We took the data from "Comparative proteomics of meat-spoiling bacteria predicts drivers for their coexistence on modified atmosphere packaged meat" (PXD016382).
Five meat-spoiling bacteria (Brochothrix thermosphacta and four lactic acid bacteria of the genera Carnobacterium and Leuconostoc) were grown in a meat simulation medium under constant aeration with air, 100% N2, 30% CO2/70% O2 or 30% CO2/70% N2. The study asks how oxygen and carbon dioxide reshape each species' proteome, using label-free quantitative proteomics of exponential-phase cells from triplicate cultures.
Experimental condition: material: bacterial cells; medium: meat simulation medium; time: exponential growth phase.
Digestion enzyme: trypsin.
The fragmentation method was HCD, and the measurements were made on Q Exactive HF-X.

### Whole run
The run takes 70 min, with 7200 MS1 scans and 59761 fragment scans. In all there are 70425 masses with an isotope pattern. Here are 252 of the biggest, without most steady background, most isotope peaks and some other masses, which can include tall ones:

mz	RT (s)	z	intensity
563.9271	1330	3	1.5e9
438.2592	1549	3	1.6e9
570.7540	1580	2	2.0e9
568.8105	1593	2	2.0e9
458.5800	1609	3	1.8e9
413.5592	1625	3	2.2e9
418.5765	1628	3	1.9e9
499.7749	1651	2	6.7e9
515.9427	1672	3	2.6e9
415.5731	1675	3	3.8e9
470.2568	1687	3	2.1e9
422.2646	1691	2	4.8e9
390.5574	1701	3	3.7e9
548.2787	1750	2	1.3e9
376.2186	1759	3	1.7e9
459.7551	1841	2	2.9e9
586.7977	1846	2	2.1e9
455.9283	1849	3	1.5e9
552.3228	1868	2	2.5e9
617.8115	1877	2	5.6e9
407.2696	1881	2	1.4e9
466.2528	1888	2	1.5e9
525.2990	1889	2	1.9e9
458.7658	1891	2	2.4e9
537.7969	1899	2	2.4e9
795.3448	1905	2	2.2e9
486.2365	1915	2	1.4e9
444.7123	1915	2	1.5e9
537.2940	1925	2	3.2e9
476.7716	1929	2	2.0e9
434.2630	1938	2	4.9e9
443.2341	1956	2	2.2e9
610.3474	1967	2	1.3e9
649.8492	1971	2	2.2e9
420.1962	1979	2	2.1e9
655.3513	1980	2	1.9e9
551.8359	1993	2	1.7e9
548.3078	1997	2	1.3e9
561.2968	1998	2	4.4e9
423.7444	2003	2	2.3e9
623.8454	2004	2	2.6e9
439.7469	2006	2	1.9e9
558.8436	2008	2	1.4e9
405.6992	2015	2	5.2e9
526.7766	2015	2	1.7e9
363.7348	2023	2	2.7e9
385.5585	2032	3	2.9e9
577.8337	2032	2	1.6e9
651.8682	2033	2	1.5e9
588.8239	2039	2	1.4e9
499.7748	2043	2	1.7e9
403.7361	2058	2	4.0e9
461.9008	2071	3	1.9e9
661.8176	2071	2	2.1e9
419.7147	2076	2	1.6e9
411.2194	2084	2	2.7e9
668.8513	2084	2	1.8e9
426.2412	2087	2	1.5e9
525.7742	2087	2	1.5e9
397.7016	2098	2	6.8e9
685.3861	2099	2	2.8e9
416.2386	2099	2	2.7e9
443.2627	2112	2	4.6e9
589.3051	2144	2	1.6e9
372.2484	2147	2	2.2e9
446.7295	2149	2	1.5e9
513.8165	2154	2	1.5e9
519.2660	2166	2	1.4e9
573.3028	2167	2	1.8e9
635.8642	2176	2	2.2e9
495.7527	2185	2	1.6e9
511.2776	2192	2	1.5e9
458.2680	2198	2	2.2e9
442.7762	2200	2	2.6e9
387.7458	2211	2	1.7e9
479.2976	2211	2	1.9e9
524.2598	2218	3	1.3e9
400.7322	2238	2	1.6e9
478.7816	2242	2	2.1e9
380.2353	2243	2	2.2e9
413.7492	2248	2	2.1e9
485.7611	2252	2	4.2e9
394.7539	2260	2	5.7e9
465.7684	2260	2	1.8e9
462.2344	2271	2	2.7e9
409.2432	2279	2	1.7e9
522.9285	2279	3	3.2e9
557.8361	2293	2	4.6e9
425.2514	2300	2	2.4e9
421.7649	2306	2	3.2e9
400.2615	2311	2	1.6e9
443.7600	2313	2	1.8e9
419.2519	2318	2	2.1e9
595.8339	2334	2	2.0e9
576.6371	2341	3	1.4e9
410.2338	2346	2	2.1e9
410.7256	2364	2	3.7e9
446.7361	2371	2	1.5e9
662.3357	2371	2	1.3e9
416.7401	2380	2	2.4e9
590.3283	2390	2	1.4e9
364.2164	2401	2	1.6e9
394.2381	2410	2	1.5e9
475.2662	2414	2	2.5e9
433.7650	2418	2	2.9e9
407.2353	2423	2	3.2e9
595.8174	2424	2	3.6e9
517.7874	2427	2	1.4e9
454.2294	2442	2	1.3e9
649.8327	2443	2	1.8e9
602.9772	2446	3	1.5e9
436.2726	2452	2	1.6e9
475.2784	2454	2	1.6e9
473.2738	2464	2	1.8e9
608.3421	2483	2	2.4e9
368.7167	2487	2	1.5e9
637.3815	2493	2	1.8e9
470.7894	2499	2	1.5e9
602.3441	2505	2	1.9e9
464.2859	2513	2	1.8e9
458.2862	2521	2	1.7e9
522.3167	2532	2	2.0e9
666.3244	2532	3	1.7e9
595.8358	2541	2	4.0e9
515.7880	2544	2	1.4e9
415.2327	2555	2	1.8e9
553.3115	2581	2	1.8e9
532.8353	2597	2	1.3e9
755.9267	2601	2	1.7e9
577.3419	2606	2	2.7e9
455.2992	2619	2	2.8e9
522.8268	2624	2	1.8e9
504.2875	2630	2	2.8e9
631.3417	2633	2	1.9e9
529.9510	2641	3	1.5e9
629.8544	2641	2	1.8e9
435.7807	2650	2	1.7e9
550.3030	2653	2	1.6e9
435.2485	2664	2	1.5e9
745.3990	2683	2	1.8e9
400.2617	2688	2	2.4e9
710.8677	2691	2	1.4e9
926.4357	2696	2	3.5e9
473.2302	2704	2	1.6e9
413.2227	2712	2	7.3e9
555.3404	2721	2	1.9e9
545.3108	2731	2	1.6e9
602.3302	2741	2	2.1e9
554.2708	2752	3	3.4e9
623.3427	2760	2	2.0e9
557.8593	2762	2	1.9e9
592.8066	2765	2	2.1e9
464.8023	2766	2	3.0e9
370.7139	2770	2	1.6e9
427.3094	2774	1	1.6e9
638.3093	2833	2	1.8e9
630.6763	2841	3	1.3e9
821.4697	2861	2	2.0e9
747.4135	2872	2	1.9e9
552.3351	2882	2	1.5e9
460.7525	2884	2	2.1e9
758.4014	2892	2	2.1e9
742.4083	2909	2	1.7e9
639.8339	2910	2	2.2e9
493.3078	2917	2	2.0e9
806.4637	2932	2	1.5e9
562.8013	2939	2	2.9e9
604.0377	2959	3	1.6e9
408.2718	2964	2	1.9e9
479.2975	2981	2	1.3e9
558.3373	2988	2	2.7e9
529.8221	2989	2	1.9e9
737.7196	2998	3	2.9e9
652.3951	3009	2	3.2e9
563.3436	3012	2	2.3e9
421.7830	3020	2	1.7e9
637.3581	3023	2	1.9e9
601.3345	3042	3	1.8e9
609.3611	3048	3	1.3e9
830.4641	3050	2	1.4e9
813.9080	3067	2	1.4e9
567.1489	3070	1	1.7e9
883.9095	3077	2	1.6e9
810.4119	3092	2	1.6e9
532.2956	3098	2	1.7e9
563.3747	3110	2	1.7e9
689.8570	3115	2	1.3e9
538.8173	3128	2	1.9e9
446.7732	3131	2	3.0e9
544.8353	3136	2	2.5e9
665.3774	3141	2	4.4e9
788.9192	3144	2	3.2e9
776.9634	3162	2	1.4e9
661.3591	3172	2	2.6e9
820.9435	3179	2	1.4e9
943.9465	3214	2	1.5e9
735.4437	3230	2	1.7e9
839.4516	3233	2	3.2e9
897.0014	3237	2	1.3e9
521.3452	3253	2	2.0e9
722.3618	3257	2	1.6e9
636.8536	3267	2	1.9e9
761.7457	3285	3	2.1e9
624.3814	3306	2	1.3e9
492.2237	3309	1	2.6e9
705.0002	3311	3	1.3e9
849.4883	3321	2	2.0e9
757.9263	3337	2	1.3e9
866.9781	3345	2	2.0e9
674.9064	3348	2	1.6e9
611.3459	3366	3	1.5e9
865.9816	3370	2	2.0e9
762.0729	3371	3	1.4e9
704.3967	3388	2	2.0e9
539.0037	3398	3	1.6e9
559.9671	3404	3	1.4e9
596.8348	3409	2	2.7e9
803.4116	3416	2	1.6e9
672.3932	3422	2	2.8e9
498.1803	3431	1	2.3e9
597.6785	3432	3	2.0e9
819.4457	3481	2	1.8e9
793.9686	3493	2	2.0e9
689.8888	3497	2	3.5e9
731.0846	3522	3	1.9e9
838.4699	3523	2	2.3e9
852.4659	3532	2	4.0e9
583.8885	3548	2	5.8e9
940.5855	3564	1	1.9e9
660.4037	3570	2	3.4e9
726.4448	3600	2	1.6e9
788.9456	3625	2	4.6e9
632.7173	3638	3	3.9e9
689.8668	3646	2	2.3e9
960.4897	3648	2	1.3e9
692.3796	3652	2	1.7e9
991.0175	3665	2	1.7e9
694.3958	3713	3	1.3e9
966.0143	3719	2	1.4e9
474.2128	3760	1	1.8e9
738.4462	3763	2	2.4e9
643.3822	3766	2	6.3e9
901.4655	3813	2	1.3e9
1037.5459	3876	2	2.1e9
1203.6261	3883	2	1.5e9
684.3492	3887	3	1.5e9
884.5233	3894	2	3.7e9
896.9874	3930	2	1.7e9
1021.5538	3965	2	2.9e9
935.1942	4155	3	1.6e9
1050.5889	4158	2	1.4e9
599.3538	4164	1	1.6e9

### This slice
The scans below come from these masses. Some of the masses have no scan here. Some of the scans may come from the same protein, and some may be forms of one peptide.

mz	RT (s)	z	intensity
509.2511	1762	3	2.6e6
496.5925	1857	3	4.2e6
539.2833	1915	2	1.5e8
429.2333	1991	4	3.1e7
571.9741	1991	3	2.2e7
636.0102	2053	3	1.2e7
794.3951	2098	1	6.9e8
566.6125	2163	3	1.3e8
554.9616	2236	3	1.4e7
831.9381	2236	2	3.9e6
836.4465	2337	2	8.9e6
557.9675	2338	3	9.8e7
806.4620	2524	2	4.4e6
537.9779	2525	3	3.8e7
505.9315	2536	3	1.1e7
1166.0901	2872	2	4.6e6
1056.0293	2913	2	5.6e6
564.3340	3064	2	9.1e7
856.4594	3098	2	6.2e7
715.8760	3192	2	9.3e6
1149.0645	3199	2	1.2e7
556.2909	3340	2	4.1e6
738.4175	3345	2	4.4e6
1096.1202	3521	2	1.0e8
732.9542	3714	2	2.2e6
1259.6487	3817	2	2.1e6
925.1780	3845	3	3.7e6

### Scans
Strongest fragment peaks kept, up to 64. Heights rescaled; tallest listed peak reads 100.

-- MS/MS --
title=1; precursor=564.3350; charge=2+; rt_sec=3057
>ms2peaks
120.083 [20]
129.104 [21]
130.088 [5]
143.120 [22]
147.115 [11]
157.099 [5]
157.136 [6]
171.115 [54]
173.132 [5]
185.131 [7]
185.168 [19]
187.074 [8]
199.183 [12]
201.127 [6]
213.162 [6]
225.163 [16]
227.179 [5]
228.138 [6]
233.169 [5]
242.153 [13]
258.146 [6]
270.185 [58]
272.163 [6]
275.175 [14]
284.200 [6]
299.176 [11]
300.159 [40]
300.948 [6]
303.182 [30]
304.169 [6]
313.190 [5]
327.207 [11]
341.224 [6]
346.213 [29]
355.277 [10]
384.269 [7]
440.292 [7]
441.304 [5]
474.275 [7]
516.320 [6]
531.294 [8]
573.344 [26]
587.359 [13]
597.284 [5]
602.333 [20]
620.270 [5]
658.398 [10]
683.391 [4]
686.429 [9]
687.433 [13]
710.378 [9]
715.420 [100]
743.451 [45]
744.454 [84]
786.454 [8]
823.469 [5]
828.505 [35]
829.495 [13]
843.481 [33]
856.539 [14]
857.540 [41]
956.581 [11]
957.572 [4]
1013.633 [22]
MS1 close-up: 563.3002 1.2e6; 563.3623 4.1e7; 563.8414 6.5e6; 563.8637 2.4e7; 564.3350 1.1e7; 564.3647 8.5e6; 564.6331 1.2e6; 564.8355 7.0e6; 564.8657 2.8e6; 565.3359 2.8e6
Peak labels: 147.115 is y1 +K; 275.175 is y3 +GA; 346.213 is y4 +A; 474.275 is y5 +Q; 587.359 is y6 +L; 658.398 is y7 +A; 715.420 is y8 +G; 828.505 is y9 +L; 187.074 is b2 +AD; 300.159 is b3 +I; 129.104 is y1-H2O; 130.088 is y1-NH3; 201.127 is y2-NH3; 258.146 is y3-NH3; 272.163 is a3; 242.153 is int(LGA); 284.200 is int(ILG); 313.190 is int(ALQ)
Suggested sequence: ADILGALQAGAK, very strong, 99%
From: DUF3533 domain-containing protein (CNY62_10270, A0A291C051)
Probable second peptide in the scan: IGVIGLGGIAQK, 2+, precursor 563.36. Ions: 171.115 is b2; 270.185 is b3; 440.292 is b5; 516.320 is y5; 573.344 is y6; 686.429 is y7; 743.451 is y8; 856.539 is y9

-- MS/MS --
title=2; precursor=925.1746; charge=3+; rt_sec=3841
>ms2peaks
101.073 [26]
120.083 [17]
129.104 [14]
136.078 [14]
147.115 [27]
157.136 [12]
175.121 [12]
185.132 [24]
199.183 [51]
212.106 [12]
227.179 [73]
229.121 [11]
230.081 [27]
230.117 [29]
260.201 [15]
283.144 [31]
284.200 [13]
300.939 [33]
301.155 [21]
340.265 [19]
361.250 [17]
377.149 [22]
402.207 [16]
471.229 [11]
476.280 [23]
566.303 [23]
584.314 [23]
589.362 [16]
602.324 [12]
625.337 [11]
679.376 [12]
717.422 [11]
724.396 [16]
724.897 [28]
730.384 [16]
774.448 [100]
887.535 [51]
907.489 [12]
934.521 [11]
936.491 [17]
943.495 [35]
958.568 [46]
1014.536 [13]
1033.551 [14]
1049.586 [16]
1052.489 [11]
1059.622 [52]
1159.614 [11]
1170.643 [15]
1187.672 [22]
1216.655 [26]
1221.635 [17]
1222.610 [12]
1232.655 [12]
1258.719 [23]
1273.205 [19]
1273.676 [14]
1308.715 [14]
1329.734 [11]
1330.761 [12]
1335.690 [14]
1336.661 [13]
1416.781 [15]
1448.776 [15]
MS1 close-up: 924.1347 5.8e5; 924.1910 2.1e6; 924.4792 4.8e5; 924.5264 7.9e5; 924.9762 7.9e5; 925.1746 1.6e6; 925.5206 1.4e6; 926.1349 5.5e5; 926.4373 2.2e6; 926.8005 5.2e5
Peak labels: 147.115 is y1 +K; 260.201 is y2 +L; 361.250 is y3 +T; 476.280 is y4 +D; 589.362 is y5 +L; 717.422 is y6 +Q; 774.448 is y7 +G; 887.535 is y8 +L; 958.568 is y9 +A; 1059.622 is y10 +T; 1187.672 is y11 +Q; 1258.719 is y12 +A; 1416.781 is y14 +SA; 301.155 is b3 +ATQ; 402.207 is b4 +T; 602.324 is b6 +SL; 730.384 is b7 +Q; 943.495 is b9 +NV; 1014.536 is b10 +A; 129.104 is y1-H2O; 1170.643 is y11-NH3; 283.144 is b3-H2O; 471.229 is b5-H2O; 584.314 is b6-H2O; 157.136 is int(AL-CO); 185.132 is int(AL); 212.106 is int(TQ-H2O); 229.121 is int(LD); 230.117 is int(TQ); 101.073 is immonium Q
Suggested sequence: ATQTSLQNVATQLSAAQTALGQLDTLK picked at isotope +1, strong, 90% or ATQTSLQNVATQ(+0.98)LSAAQTALGQLDTLK, very weak, 10%
From: DUF3533 domain-containing protein (CNY62_10270, A0A291C051)

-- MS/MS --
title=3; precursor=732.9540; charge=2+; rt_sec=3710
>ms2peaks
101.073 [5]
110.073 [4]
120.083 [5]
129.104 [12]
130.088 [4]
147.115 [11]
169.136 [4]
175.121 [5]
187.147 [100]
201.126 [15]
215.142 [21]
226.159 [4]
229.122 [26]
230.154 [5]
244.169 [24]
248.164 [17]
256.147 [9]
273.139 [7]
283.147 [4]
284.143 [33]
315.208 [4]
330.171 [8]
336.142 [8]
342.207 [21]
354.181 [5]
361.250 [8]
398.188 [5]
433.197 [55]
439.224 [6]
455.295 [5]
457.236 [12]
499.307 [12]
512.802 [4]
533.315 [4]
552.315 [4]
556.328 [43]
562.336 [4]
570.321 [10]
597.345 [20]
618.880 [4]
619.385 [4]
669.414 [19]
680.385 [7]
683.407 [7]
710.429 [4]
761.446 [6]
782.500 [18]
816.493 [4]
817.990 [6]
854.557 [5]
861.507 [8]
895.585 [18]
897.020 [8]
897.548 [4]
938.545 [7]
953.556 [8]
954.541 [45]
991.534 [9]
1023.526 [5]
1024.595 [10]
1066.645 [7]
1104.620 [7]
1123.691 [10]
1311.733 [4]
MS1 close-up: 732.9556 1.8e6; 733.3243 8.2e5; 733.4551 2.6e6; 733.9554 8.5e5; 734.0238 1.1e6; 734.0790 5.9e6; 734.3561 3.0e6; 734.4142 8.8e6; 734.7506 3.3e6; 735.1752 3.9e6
Peak labels: 175.121 is y1 +R; 499.307 is y4 +PQV; 556.328 is y5 +G; 669.414 is y6 +L; 782.500 is y7 +L; 895.585 is y8 +I; 1123.691 is y10 +DI; 229.122 is b2 +EV; 342.207 is b3 +I; 457.236 is b4 +D; 570.321 is b5 +I; 683.407 is b6 +I; 439.224 is b4-H2O; 552.315 is b5-H2O; 201.126 is a2; 283.147 is int(GPQ); 455.295 is int(IDII); 101.073 is immonium Q
Suggested sequence: EVIDIILLGPQVR, very strong, 99%
From: Oligo-alpha-mannoside phosphotransferase system enzyme IIB (gmuB, A0A1D2KES4)

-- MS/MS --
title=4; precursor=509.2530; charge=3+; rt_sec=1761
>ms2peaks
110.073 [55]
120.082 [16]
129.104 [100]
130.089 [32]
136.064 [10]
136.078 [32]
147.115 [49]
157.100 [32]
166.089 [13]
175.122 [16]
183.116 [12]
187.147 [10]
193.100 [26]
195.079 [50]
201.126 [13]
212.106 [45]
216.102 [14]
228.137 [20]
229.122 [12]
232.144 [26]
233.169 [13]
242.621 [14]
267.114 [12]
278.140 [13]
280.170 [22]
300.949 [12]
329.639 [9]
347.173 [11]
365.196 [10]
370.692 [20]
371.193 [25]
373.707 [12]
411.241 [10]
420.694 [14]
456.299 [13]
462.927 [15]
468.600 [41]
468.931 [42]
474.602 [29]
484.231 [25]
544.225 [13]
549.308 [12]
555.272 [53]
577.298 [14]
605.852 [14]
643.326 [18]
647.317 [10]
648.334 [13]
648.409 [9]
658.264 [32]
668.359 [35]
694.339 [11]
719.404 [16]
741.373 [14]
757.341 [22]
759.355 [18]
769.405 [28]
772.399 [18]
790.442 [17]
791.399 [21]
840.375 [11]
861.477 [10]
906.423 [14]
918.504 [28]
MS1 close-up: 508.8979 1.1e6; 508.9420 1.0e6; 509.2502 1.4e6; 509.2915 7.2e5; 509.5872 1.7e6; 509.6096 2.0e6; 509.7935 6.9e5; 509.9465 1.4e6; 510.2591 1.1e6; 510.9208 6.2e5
Peak labels: 175.122 is y1 +R; 232.144 is y2 +G; 347.173 is y3 +D; 484.231 is y4 +H; 242.621 is y4 2+; 555.272 is y5 +A; 278.140 is y5 2+; 668.359 is y6 +I; 769.405 is y7 +T; 267.114 is b2 +HE; 544.225 is b4 +NY; 658.264 is b5 +N; 329.639 is b5 2+; 757.341 is b6 +V; 840.375 is b7-H2O; 420.694 is b7-H2O 2+; 110.073 is immonium H; 136.078 is immonium Y
Suggested sequence: HENYNVTIAHDGR, very strong, 99%
From: DNA-binding response regulator (ykoG, A0A1D2KQA7)

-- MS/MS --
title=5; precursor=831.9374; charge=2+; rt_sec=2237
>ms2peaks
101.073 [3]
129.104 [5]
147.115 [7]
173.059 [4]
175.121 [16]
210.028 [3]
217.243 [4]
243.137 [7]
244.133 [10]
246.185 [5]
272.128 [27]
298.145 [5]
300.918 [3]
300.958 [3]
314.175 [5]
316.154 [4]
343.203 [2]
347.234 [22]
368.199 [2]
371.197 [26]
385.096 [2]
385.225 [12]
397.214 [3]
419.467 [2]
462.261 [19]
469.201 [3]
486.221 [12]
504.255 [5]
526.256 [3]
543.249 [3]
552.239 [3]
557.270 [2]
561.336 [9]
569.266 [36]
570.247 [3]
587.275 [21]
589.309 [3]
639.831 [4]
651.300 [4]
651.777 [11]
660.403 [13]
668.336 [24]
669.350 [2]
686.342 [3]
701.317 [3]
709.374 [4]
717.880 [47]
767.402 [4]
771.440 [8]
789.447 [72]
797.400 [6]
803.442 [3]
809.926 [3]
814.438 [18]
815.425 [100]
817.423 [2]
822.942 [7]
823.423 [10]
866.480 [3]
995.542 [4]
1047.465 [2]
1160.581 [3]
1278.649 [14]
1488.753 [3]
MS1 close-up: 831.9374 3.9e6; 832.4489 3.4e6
Peak labels: 175.121 is y1 +R; 866.480 is y7; 995.542 is y8 +E; 1278.649 is y11 +PGE; 639.831 is y11 2+; 717.880 is y12 2+ +R; 385.225 is b3 +IDR; 668.336 is b6 +PGE; 797.400 is b7 +E; 1160.581 is b10 +SYI; 1488.753 is b13 +QTV; 709.374 is y12-NH3 2+; 368.199 is b3-NH3; 686.342 is b12-H2O 2+; 822.942 is p-H2O 2+; 823.423 is p-NH3 2+; 343.203 is int(IQT); 101.073 is immonium Q
Suggested sequence: IDRPGEESYIQTVR, very strong, 99%
From: DNA-binding response regulator (ykoG, A0A1D2KQA7)

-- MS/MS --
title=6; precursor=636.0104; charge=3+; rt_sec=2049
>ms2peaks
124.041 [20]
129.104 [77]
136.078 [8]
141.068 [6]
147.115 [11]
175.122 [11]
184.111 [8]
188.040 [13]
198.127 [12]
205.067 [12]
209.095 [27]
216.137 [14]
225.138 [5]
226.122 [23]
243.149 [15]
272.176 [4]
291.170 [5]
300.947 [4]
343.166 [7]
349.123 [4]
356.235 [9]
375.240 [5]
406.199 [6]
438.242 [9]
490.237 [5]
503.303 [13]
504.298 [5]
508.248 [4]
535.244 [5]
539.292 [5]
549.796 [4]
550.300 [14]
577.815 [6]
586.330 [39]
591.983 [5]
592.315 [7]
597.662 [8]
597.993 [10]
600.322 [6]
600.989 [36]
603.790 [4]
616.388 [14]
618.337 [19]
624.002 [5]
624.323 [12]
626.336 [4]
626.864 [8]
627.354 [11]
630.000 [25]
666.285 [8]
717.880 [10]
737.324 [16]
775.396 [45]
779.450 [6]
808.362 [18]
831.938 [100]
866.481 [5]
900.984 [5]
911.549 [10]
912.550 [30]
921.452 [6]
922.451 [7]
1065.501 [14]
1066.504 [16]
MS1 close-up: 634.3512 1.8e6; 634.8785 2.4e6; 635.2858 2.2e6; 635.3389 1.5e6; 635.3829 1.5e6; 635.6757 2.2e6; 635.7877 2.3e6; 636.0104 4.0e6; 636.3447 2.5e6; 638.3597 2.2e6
Peak labels: 175.122 is y1 +R; 375.240 is y3 +TV; 503.303 is y4 +Q; 616.388 is y5 +I; 779.450 is y6 +Y; 866.481 is y7 +S; 717.880 is y12 2+; 775.396 is y13 2+ +D; 831.938 is y14 2+ +I; 597.662 is y15 3+ +K; 243.149 is b2 +NK; 356.235 is b3 +I; 225.138 is b2-H2O; 226.122 is b2-NH3; 630.000 is p-NH3 3+; 136.078 is immonium Y; 597.993 is y15 3+ iso1
Suggested sequence: NKIDRPGEESYIQTVR picked at isotope +1, very strong, 99%
From: DNA-binding response regulator (ykoG, A0A1D2KQA7)

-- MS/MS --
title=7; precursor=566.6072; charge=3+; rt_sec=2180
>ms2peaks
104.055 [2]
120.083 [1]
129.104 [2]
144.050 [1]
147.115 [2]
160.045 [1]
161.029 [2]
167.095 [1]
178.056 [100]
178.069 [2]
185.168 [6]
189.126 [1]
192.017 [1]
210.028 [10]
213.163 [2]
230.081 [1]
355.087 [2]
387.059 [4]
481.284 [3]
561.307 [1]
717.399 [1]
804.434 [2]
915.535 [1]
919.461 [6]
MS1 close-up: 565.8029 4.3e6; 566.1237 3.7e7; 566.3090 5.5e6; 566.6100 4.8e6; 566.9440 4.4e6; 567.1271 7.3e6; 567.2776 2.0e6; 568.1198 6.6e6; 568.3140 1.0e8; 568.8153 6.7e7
Peak labels: 147.115 is y1 +K; 104.055 is immonium M; 120.083 is immonium F
Suggested sequence: MGDGFGEASNASDKLAK, weak, 60%
From: DUF3533 domain-containing protein (CNY62_10270, A0A291C051), if the peptide is right

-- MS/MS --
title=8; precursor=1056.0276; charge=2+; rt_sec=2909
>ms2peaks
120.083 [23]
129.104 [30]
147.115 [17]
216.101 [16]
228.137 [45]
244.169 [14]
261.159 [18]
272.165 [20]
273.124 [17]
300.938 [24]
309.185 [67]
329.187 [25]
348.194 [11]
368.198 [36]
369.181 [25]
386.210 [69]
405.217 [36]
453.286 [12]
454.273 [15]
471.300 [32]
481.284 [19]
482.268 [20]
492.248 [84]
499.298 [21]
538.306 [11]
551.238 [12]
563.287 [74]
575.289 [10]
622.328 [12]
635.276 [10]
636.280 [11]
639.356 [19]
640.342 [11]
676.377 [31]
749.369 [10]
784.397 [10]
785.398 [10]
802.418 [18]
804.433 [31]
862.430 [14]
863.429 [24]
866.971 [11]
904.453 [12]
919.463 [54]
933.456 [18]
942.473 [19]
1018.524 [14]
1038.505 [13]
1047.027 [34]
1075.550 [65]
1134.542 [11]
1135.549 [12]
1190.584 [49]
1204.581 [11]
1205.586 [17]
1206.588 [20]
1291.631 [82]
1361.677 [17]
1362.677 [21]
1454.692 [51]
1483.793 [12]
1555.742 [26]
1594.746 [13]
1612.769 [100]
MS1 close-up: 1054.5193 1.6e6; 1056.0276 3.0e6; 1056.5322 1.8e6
Peak labels: 147.115 is y1 +K; 261.159 is y2 +N; 348.194 is y3 +S; 405.217 is y4 +G; 492.248 is y5 +S; 563.287 is y6 +A; 676.377 is y7 +L; 804.433 is y8 +Q; 919.463 is y9 +D; 1018.524 is y10 +V; 1075.550 is y11 +G; 1190.584 is y12 +N(+0.98); 1291.631 is y13 +T; 1454.692 is y14 +Y; 1555.742 is y15 +T; 1612.769 is y16 +G; 863.429 is y17 2+ +I; 942.473 is y19 2+ +TG; 228.137 is b2 +LN; 329.187 is b3 +T; 386.210 is b4 +G; 499.298 is b5 +I; 129.104 is y1-H2O; 1594.746 is y16-H2O; 933.456 is y19-H2O 2+; 368.198 is b4-H2O; 369.181 is b4-NH3; 481.284 is b5-H2O; 482.268 is b5-NH3; 538.306 is b6-H2O; 639.356 is b7-H2O; 640.342 is b7-NH3; 802.418 is b8-H2O; 904.453 is b9-NH3; 471.300 is a5; 1047.027 is p-H2O 2+; 216.101 is int(NT); 272.165 is int(TGI); 273.124 is int(NTG)
Suggested sequence: LNTGIGTYTN(+0.98)GVDQLASGSNK, very strong, 98%
From: DUF3533 domain-containing protein (CNY62_10270, A0A291C051)

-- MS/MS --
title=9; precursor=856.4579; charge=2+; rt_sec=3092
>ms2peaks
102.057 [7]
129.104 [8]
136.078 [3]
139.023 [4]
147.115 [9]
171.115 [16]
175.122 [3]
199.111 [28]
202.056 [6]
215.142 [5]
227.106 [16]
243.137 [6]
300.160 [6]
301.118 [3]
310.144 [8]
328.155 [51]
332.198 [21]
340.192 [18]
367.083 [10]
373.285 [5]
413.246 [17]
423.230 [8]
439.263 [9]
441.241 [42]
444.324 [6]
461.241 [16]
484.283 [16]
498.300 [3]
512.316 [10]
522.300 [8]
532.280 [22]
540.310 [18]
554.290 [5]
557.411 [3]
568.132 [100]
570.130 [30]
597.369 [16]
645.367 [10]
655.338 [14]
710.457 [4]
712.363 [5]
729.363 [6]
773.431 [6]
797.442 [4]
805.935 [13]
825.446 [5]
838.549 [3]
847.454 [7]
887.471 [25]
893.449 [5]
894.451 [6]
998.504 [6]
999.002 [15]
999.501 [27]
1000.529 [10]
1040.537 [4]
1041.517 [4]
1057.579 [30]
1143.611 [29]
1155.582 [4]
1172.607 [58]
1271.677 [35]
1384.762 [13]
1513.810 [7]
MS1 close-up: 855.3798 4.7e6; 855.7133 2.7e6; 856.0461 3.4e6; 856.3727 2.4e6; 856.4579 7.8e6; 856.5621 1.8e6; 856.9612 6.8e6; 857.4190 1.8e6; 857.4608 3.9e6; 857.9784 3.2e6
Peak labels: 147.115 is y1 +K; 332.198 is y3 +GQ; 461.241 is y4 +E; 532.280 is y5 +A; 645.367 is y6 +L; 773.431 is y7 +Q; 887.471 is y8 +N; 1057.579 is y10 +GI; 1172.607 is y11 +D; 1271.677 is y12 +V; 1384.762 is y13 +L; 1513.810 is y14 +E; 805.935 is y15 2+ +P; 199.111 is b2 +TP; 328.155 is b3 +E; 441.241 is b4 +L; 540.310 is b5 +V; 655.338 is b6 +D; 712.363 is b7 +G; 825.446 is b8 +I; 129.104 is y1-H2O; 1155.582 is y11-NH3; 310.144 is b3-H2O; 423.230 is b4-H2O; 522.300 is b5-H2O; 171.115 is a2; 300.160 is a3; 413.246 is a4; 512.316 is a5; 847.454 is p-H2O 2+; 215.142 is int(EL-CO); 227.106 is int(PE); 243.137 is int(EL); 340.192 is int(PEL); 439.263 is int(PELV); 554.290 is int(PELVD); 102.057 is immonium E
Suggested sequence: TPELVDGINQLAEGQK, very strong, 99%
From: DUF3533 domain-containing protein (CNY62_10270, A0A291C051)

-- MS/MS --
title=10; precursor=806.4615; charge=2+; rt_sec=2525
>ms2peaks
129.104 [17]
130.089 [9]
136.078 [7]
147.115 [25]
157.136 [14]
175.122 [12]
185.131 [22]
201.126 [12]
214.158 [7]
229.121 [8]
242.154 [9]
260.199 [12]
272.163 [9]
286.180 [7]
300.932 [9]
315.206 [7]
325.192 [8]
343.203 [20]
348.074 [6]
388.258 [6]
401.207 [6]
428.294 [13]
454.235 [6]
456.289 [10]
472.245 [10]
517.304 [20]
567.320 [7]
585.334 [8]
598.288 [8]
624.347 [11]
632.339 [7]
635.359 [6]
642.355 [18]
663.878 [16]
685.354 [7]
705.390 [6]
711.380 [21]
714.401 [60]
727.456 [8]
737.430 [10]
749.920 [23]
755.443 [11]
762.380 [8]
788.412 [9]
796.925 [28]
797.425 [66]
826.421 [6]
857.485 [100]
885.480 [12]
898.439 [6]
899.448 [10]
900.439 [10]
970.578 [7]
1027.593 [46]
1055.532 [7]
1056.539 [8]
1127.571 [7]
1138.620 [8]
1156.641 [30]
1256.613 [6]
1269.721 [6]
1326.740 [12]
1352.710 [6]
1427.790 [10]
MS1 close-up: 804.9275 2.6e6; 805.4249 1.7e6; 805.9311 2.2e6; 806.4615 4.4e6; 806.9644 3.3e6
Peak labels: 147.115 is y1 +K; 260.199 is y2 +I; 388.258 is y3 +Q; 517.304 is y4 +E; 632.339 is y5 +D; 857.485 is y7 +PK; 970.578 is y8 +L; 1027.593 is y9 +G; 1156.641 is y10 +E; 1269.721 is y11 +L; 635.359 is y11 2+; 1326.740 is y12 +G; 663.878 is y12 2+; 1427.790 is y13 +T; 714.401 is y13 2+; 749.920 is y14 2+ +A; 185.131 is b2 +IA; 286.180 is b3 +T; 343.203 is b4 +G; 456.289 is b5 +L; 585.334 is b6 +E; 642.355 is b7 +G; 755.443 is b8 +L; 129.104 is y1-H2O; 130.089 is y1-NH3; 1138.620 is y10-H2O; 705.390 is y13-H2O 2+; 325.192 is b4-H2O; 567.320 is b6-H2O; 624.347 is b7-H2O; 737.430 is b8-H2O; 157.136 is a2; 315.206 is a4; 428.294 is a5; 214.158 is int(QI-CO); 242.154 is int(QI); 272.163 is int(TGL); 401.207 is int(TGLE); 598.288 is int(PKDEQ); 711.380 is int(PKDEQI)
Suggested sequence: IATGLEGLPKDEQIK, very strong, 99%
From: DUF3533 domain-containing protein (CNY62_10270, A0A291C051)

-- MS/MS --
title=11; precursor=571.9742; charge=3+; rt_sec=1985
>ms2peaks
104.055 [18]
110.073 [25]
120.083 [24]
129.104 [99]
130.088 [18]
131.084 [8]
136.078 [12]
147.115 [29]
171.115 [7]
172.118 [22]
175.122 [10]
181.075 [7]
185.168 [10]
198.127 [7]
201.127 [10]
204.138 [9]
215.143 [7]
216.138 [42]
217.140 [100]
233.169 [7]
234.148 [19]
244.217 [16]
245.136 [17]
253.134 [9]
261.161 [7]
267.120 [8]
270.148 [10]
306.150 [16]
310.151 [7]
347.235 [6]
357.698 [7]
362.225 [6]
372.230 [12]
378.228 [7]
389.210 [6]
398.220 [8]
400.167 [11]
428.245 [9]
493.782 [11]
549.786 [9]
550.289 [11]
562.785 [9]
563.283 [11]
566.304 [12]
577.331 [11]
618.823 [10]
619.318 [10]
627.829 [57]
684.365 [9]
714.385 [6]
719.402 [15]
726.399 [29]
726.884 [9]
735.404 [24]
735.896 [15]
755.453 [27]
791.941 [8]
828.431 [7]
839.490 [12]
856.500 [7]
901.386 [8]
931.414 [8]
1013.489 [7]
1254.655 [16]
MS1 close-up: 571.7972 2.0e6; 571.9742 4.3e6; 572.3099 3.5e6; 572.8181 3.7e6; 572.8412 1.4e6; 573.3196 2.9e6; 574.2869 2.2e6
Peak labels: 147.115 is y1 +K; 234.148 is y2 +S; 347.235 is y3 +I; 577.331 is y5 +TE; 714.385 is y6 +H; 357.698 is y6 2+; 828.431 is y7 +N; 1254.655 is y11; 627.829 is y11 2+; 791.941 is y14 2+ +ISK; 245.136 is b2 +MI; 129.104 is y1-H2O; 130.088 is y1-NH3; 216.138 is y2-H2O; 618.823 is y11-H2O 2+; 619.318 is y11-NH3 2+; 726.884 is y13-NH3 2+; 217.140 is a2; 566.304 is p-NH3 3+; 201.127 is int(IS); 104.055 is immonium M; 110.073 is immonium H
Suggested sequence: MISKPTDLNHTEISK, very strong, 99%
From: DUF3533 domain-containing protein (CNY62_10270, A0A291C051)
Probable second peptide in the scan: SAFINTIHNK, 2+, precursor 572.82. Ions: 261.161 is y2; 306.150 is b3; 398.220 is y3; 726.399 is y6; 839.490 is y7

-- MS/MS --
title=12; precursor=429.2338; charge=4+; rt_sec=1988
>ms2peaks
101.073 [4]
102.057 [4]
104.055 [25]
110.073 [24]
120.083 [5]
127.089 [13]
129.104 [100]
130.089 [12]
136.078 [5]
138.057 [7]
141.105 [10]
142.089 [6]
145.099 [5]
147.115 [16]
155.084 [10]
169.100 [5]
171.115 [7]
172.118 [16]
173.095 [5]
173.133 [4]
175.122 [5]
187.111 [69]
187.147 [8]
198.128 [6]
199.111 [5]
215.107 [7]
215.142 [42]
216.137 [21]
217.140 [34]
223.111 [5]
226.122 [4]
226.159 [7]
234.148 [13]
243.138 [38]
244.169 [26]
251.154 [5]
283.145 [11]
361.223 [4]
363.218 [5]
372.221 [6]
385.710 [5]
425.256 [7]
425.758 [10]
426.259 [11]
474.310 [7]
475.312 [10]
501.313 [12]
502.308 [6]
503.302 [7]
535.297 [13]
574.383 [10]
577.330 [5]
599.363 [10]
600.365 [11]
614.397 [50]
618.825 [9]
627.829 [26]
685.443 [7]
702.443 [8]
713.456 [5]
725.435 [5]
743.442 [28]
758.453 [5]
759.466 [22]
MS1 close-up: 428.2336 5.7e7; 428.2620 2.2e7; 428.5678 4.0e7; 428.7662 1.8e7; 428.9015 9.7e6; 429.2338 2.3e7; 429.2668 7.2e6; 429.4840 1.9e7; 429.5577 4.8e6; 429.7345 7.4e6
Same neutral mass as scan 11, at another charge and at about the same time. Shared peaks include scan 11's y1, y2, y5 and y11 2+.
Peak labels: 147.115 is y1 +K; 234.148 is y2 +S; 577.330 is y5 +TEI; 627.829 is y11 2+; 130.089 is y1-NH3; 216.137 is y2-H2O; 618.825 is y11-H2O 2+; 217.140 is a2; 104.055 is immonium M; 110.073 is immonium H
Suggested sequence: MISKPTDLNHTEISK, strong, 90%
From: DUF3533 domain-containing protein (CNY62_10270, A0A291C051)

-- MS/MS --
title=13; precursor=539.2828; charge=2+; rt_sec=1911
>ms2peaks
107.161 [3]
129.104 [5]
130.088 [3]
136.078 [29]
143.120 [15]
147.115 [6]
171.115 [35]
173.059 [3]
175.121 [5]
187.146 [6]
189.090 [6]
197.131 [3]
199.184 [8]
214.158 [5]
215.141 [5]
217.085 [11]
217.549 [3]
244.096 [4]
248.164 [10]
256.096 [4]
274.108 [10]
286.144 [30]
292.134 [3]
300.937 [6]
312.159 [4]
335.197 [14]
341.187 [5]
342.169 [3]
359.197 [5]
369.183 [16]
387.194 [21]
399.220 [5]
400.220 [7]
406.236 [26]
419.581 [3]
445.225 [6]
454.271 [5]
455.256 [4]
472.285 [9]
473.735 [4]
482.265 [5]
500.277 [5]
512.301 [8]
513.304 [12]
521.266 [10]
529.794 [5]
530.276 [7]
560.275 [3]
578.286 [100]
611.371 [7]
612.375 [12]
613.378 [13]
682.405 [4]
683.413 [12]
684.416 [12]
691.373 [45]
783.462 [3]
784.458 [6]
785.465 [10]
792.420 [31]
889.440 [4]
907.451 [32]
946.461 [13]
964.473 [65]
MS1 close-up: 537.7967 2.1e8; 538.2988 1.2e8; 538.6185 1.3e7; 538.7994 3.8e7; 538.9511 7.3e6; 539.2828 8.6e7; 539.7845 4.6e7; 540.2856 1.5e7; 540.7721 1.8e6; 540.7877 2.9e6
Peak labels: 147.115 is y1 +K; 248.164 is y2 +T; 335.197 is y3 +S; 406.236 is y4 +A; 521.266 is y5 +D; 578.286 is y6 +G; 691.373 is y7 +L; 792.420 is y8 +T; 907.451 is y9 +D; 964.473 is y10 +G; 171.115 is b2 +LG; 286.144 is b3 +D; 387.194 is b4 +T; 500.277 is b5 +L; 129.104 is y1-H2O; 130.088 is y1-NH3; 560.275 is y6-H2O; 889.440 is y9-H2O; 445.225 is y9-H2O 2+; 946.461 is y10-H2O; 473.735 is y10-H2O 2+; 369.183 is b4-H2O; 482.265 is b5-H2O; 143.120 is a2; 359.197 is a4; 472.285 is a5; 530.276 is p-H2O 2+; 173.059 is int(GD); 187.146 is int(TL-CO); 189.090 is int(ST); 197.131 is int(TL-H2O); 215.141 is int(TL); 217.085 is int(DT); 244.096 is int(GDA); 256.096 is int(GDT-H2O); 274.108 is int(GDT)
Suggested sequence: LGDTLGDASTK, very strong, 99%
From: DUF3533 domain-containing protein (CNY62_10270, A0A291C051)
Probable second peptide in the scan: AGYTAVISHR, 2+, precursor 537.80. Ions: 175.121 is y1; 292.134 is b3; 512.301 is y4; 611.371 is y5; 682.405 is y6; 783.462 is y7

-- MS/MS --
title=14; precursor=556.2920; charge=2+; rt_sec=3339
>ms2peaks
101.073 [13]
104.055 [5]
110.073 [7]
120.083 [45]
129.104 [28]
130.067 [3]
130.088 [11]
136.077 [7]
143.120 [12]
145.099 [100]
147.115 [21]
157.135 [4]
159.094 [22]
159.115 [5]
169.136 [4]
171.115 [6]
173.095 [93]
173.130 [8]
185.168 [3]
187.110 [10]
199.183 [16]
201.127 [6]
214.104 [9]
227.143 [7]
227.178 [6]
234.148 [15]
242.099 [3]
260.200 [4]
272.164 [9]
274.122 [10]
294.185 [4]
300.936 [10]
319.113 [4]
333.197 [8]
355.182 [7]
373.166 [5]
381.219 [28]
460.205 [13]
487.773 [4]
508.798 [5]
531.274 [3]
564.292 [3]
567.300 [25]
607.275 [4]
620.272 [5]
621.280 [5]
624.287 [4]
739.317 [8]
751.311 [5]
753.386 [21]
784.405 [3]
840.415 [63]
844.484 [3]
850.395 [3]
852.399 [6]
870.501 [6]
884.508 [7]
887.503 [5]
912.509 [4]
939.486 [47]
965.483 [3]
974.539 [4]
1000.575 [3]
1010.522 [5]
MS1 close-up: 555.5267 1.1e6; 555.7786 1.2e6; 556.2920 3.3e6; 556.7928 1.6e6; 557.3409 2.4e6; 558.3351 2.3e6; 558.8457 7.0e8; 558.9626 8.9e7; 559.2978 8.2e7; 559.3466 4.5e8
Peak labels: 147.115 is y1 +K; 234.148 is y2 +S; 381.219 is y3 +F; 567.300 is y4 +W; 753.386 is y5 +W; 840.415 is y6 +S; 939.486 is y7 +V; 1010.522 is y8 +A; 173.095 is b2 +TA; 272.164 is b3 +V; 129.104 is y1-H2O; 130.088 is y1-NH3; 145.099 is a2; 143.120 is int(AV-CO); 159.115 is int(VS-CO); 171.115 is int(AV); 187.110 is int(VS); 274.122 is int(SW); 460.205 is int(SWW); 607.275 is int(SWWF); 120.083 is immonium F; 159.094 is immonium W
Suggested sequence: TAVSWWFSK, very strong, 99%
From: DUF3533 domain-containing protein (CNY62_10270, A0A291C051)

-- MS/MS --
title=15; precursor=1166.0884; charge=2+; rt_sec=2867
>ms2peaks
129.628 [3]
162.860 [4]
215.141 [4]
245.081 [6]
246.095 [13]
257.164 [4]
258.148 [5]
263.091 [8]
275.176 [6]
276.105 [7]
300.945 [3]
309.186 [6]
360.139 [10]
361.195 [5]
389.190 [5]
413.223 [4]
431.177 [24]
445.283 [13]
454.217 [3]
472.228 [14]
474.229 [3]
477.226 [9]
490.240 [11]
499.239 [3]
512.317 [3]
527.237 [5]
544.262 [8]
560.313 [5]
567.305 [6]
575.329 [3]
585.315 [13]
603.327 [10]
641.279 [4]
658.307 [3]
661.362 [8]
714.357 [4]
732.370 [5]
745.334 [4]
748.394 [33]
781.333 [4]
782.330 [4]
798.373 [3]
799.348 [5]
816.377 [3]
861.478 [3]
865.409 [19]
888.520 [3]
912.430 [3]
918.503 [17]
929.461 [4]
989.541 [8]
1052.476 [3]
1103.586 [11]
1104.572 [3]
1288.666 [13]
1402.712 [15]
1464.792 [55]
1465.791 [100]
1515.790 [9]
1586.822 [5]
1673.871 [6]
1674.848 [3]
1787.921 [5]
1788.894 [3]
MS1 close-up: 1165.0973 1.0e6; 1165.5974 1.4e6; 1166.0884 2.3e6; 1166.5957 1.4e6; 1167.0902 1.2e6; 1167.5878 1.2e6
Peak labels: 275.176 is y2 +QK; 445.283 is y4 +GI; 560.313 is y5 +D; 661.362 is y6 +T; 748.394 is y7 +S; 861.478 is y8 +I; 918.503 is y9 +G; 989.541 is y10 +A; 1103.586 is y11 +N; 1288.666 is y13 +GQ; 1402.712 is y14 +N; 1515.790 is y15 +L; 1586.822 is y16 +A; 1673.871 is y17 +S; 1787.921 is y18 +N; 246.095 is b2 +NM; 360.139 is b3 +N; 431.177 is b4 +A; 544.262 is b5 +L; 658.307 is b6 +N; 745.334 is b7 +S; 816.377 is b8 +A; 929.461 is b9 +L; 257.164 is y2-H2O; 258.148 is y2-NH3; 527.237 is b5-NH3; 641.279 is b6-NH3; 798.373 is b8-H2O; 799.348 is b8-NH3; 912.430 is b9-NH3; 413.223 is int(NALN)
Suggested sequence: NMNALNSALNGQNAGISTDGIQK, very strong, 99%
From: DUF3533 domain-containing protein (CNY62_10270, A0A291C051)

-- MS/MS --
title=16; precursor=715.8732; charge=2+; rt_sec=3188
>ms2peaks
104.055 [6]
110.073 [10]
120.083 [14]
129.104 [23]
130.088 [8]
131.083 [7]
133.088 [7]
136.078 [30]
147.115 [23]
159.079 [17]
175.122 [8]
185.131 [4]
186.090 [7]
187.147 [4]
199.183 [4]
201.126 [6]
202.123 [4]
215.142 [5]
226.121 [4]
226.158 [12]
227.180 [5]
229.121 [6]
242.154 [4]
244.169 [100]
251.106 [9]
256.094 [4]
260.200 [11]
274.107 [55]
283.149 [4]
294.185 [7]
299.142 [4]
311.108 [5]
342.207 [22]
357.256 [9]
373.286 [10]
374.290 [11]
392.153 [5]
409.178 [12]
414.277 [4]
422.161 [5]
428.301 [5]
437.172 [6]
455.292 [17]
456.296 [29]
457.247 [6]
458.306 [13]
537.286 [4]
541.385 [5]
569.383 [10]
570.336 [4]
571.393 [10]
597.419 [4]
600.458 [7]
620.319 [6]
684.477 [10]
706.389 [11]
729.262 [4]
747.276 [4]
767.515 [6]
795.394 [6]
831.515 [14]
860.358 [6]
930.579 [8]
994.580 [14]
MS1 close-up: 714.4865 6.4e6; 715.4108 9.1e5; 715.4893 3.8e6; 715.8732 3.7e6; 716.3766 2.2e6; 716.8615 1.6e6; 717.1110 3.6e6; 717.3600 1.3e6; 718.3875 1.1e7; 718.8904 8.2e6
Peak labels: 147.115 is y1 +K; 244.169 is y2 +P; 357.256 is y3 +I; 458.306 is y4 +T; 571.393 is y5 +I; 684.477 is y6 +I; 831.515 is y7 +M(+15.99); 994.580 is y8 +Y; 159.079 is b2 +TG; 274.107 is b3 +D; 437.172 is b4 +Y; 747.276 is b6 +YM(+15.99); 860.358 is b7 +I; 129.104 is y1-H2O; 130.088 is y1-NH3; 226.158 is y2-H2O; 767.515 is y7-CH4SO; 930.579 is y8-CH4SO; 256.094 is b3-H2O; 729.262 is b6-H2O; 131.083 is a2; 409.178 is a4; 187.147 is int(IT-CO); 199.183 is int(II-CO); 215.142 is int(IT); 227.180 is int(II); 311.108 is int(YM(+15.99)); 537.286 is int(YM(+15.99)II); 104.055 is immonium M; 136.078 is immonium Y
Suggested sequence: TGDYYM(+15.99)IITIPK, very strong, 99%
From: DUF3533 domain-containing protein (CNY62_10270, A0A291C051)

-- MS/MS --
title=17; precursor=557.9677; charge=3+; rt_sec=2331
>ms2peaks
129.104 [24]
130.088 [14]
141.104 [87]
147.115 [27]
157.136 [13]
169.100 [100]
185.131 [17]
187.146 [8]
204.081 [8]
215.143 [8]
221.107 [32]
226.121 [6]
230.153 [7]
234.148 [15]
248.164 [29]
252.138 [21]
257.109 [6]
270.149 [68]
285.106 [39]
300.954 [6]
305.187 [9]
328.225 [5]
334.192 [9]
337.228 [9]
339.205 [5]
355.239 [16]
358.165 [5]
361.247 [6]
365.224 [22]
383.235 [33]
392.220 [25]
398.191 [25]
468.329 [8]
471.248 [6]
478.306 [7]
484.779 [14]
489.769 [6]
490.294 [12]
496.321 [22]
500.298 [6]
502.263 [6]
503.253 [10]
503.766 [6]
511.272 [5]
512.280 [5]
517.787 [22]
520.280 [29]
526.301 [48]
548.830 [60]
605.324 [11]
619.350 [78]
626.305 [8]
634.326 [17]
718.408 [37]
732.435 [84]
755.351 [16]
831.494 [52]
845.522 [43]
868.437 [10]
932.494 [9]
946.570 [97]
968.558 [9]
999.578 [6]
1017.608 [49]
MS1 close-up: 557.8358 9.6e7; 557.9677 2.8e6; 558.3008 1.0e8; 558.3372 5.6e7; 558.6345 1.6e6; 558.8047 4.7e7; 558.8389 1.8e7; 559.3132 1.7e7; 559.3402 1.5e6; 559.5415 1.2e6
Peak labels: 147.115 is y1 +K; 185.131 is b2 +IA; 130.088 is y1-NH3; 157.136 is a2
Suggested sequence: IAVINEDKPVEMEGK, weak, 60%
From: DUF3533 domain-containing protein (CNY62_10270, A0A291C051), if the peptide is right

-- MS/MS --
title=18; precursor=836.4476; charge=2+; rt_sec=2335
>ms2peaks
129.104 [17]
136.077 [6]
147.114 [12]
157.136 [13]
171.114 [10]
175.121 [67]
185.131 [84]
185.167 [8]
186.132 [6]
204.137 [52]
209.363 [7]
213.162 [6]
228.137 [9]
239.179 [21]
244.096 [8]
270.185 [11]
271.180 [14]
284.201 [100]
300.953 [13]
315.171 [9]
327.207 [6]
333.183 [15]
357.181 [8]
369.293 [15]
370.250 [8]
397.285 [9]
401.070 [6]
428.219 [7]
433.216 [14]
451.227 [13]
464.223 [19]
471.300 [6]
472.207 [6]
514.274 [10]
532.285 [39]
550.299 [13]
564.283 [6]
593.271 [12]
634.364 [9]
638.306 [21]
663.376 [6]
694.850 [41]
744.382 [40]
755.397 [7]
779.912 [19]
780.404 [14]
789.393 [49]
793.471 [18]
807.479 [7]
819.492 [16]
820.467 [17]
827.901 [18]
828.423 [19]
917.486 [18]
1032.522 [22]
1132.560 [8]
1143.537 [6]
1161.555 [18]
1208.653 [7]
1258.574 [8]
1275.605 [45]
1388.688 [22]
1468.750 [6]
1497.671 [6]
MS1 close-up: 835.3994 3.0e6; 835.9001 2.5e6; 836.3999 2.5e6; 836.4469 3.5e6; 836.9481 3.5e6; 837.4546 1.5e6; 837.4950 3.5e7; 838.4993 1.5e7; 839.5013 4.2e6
Peak labels: 147.114 is y1 +K; 204.137 is y2 +G; 333.183 is y3 +E; 464.223 is y4 +M; 593.271 is y5 +E; 789.393 is y7 +PV; 917.486 is y8 +K; 1032.522 is y9 +D; 1161.555 is y10 +E; 1275.605 is y11 +N; 638.306 is y11 2+; 1388.688 is y12 +I; 694.850 is y12 2+; 744.382 is y13 2+ +V; 779.912 is y14 2+ +A; 185.131 is b2 +IA; 284.201 is b3 +V; 397.285 is b4 +I; 755.397 is b7 +NED; 1208.653 is b11; 1468.750 is b13 +ME; 129.104 is y1-H2O; 315.171 is y3-H2O; 1143.537 is y10-H2O; 1258.574 is y11-NH3; 157.136 is a2; 369.293 is a4; 171.114 is int(AV); 185.167 is int(VI-CO); 213.162 is int(VI); 228.137 is int(IN); 244.096 is int(NE); 327.207 is int(VIN); 357.181 is int(INE); 472.207 is int(INED)
Suggested sequence: IAVINEDKPVEMEGK, very strong, 99%
From: DUF3533 domain-containing protein (CNY62_10270, A0A291C051)

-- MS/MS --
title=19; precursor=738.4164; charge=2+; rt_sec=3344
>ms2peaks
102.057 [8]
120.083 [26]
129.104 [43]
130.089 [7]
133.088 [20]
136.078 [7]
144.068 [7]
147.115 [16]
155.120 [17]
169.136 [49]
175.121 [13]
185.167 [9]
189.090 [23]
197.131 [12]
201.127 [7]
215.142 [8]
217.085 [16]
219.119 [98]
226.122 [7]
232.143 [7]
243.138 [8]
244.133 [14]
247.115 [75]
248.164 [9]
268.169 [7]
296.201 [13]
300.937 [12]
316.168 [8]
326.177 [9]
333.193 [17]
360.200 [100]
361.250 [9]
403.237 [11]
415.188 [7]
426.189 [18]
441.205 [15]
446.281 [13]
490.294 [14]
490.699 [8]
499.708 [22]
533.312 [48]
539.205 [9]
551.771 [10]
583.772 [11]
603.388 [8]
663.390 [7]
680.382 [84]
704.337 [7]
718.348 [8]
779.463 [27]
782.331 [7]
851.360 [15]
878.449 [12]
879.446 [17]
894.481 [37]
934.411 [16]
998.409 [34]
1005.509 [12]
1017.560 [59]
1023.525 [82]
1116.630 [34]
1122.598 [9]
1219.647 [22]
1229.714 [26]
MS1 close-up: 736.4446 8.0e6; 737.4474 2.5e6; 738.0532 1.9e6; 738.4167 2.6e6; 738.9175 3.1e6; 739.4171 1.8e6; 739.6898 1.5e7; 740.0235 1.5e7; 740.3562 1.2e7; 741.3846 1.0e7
Peak labels: 147.115 is y1 +K; 248.164 is y2 +T; 361.250 is y3 +L; 490.294 is y4 +E; 1017.560 is y9; 1116.630 is y10 +V; 1229.714 is y11 +L; 247.115 is b2 +M(+15.99)V; 360.200 is b3 +L; 129.104 is y1-H2O; 130.089 is y1-NH3; 296.201 is b3-CH4SO; 219.119 is a2; 415.188 is int(VGEE); 102.057 is immonium E
Suggested sequence: M(+15.99)VLVGEEVIELTK, very strong, 99%
From: DNA-binding response regulator (ykoG, A0A1D2KQA7)

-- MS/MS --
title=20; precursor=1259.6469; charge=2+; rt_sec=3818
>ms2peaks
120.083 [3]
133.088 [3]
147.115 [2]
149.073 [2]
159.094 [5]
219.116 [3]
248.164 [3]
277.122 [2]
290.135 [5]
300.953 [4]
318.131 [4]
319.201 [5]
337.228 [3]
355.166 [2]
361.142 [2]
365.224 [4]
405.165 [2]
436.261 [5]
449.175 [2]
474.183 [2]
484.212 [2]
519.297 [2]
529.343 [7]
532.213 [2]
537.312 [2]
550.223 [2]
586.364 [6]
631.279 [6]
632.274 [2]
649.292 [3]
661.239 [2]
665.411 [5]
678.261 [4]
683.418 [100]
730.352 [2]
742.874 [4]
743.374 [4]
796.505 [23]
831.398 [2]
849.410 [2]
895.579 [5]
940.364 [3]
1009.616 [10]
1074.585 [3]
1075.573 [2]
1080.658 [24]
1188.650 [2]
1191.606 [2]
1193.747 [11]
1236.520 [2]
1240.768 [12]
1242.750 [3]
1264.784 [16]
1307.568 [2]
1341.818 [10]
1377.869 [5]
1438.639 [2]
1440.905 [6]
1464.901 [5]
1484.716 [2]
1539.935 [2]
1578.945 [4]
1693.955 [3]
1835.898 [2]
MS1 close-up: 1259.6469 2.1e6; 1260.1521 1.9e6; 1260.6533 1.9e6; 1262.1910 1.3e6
Peak labels: 147.115 is y1 +K; 248.164 is y2 +T; 319.201 is y3 +A; 529.343 is y5 +PI; 586.364 is y6 +G; 683.418 is y7 +P; 796.505 is y8 +L; 895.579 is y9 +V; 1009.616 is y10 +N; 1080.658 is y11 +A; 1193.747 is y12 +I; 1264.784 is y13 +A; 1377.869 is y14 +L; 1464.901 is y15 +S; 1578.945 is y16 +N; 1693.955 is y17 +D; 318.131 is b2 +WM; 405.165 is b3 +S; 678.261 is b6 +SAD; 940.364 is b8 +FD; 1438.639 is b13; 1835.898 is b17; 665.411 is y7-H2O; 474.183 is b4-H2O; 1236.520 is b11-H2O; 1307.568 is b12-H2O; 290.135 is a2; 361.142 is int(SSAD); 365.224 is int(LPGP); 436.261 is int(PGPIA); 449.175 is int(ADFD); 537.312 is int(PGPIAT); 120.083 is immonium F; 159.094 is immonium W
Suggested sequence: WMSSADFDNSLAIANVLPGPIATK, strong, 90%
From: Chromate transporter (chrB, A0A1D2LU85)

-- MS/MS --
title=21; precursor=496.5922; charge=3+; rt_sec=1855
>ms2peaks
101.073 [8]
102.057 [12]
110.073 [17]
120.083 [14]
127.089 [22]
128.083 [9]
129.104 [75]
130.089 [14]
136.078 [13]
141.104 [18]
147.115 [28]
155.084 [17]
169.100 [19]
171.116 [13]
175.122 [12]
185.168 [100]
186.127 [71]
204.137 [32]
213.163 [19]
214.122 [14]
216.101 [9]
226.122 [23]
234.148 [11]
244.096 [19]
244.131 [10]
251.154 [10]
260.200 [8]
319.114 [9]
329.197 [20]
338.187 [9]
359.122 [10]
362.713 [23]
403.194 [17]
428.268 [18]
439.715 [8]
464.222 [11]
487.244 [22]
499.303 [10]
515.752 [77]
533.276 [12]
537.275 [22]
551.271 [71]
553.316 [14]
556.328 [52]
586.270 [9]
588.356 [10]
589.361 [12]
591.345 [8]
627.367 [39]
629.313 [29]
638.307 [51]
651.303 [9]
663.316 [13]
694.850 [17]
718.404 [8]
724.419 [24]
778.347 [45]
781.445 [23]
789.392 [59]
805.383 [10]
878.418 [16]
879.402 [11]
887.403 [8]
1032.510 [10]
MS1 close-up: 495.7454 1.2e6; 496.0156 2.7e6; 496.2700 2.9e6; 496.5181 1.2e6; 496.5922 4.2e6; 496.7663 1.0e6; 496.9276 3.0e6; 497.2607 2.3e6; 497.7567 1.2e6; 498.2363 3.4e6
Against scan 18, the neutral mass is about 184.13 Da lighter. Shared peaks include that scan's y1, y2, y4, y7, y9, y11 2+ and y12 2+. Moved by the same mass: that scan's b4 to 213.163 (b2 here).
Peak labels: 147.115 is y1 +K; 204.137 is y2 +G; 464.222 is y4 +ME; 789.392 is y7 +PVE; 1032.510 is y9 +DK; 638.307 is y11 2+ +NE; 694.850 is y12 2+ +I; 213.163 is b2 +VI; 129.104 is y1-H2O; 130.089 is y1-NH3; 186.127 is y2-H2O; 185.168 is a2; 359.122 is int(NED); 102.057 is immonium E
Suggested sequence: VINEDKPVEMEGK, very strong, 99%
From: DUF3533 domain-containing protein (CNY62_10270, A0A291C051)

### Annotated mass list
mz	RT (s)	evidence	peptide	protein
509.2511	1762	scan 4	HENYNVTIAHDGR	ykoG
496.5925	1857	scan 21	VINEDKPVEMEGK	DUF3533 domain-containing protein (A0A291C051)
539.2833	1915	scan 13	LGDTLGDASTK	DUF3533 domain-containing protein (A0A291C051)
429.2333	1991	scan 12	MISKPTDLNHTEISK	DUF3533 domain-containing protein (A0A291C051)
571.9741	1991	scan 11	MISKPTDLNHTEISK	DUF3533 domain-containing protein (A0A291C051)
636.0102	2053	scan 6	NKIDRPGEESYIQTVR picked at isotope +1	ykoG
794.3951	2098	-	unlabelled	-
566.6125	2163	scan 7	MGDGFGEASNASDKLAK (uncertain)	DUF3533 domain-containing protein (A0A291C051), if the peptide is right
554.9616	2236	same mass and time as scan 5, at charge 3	IDRPGEESYIQTVR	ykoG
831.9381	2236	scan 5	IDRPGEESYIQTVR	ykoG
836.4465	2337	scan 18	IAVINEDKPVEMEGK	DUF3533 domain-containing protein (A0A291C051)
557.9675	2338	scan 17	IAVINEDKPVEMEGK (uncertain)	DUF3533 domain-containing protein (A0A291C051), if the peptide is right
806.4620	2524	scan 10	IATGLEGLPKDEQIK	DUF3533 domain-containing protein (A0A291C051)
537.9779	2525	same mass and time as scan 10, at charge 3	IATGLEGLPKDEQIK	DUF3533 domain-containing protein (A0A291C051)
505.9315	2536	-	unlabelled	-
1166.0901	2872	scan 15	NMNALNSALNGQNAGISTDGIQK	DUF3533 domain-containing protein (A0A291C051)
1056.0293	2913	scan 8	LNTGIGTYTN(+0.98)GVDQLASGSNK	DUF3533 domain-containing protein (A0A291C051)
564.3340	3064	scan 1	ADILGALQAGAK	DUF3533 domain-containing protein (A0A291C051)
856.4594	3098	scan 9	TPELVDGINQLAEGQK	DUF3533 domain-containing protein (A0A291C051)
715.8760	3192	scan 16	TGDYYM(+15.99)IITIPK	DUF3533 domain-containing protein (A0A291C051)
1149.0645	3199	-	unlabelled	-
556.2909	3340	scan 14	TAVSWWFSK	DUF3533 domain-containing protein (A0A291C051)
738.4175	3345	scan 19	M(+15.99)VLVGEEVIELTK	ykoG
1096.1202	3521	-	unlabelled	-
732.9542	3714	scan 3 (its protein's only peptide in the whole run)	EVIDIILLGPQVR	gmuB (rests on one peptide)
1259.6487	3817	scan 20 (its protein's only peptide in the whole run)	WMSSADFDNSLAIANVLPGPIATK	chrB (rests on one peptide)
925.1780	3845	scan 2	ATQTSLQNVATQLSAAQTALGQLDTLK picked at isotope +1	DUF3533 domain-containing protein (A0A291C051)

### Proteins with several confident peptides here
- Scans 1, 2, 8, 9, 10, 11, 12, 13, 14, 15, 16, 18 and 21: 12 peptides of DUF3533 domain-containing protein (CNY62_10270, A0A291C051). These scans cover residues 52-66, 101-112, 247-267, 328-343, 359-373, 385-407, 447-458, 470-496, 702-712, 725-739 and 778-786 of its 939 residues. Scans 7 and 17 may belong here too.
- Scans 4, 5, 6 and 19: 4 peptides of DNA-binding response regulator (ykoG, A0A1D2KQA7). These scans cover residues 23-35, 145-157 and 204-219 of its 227 residues.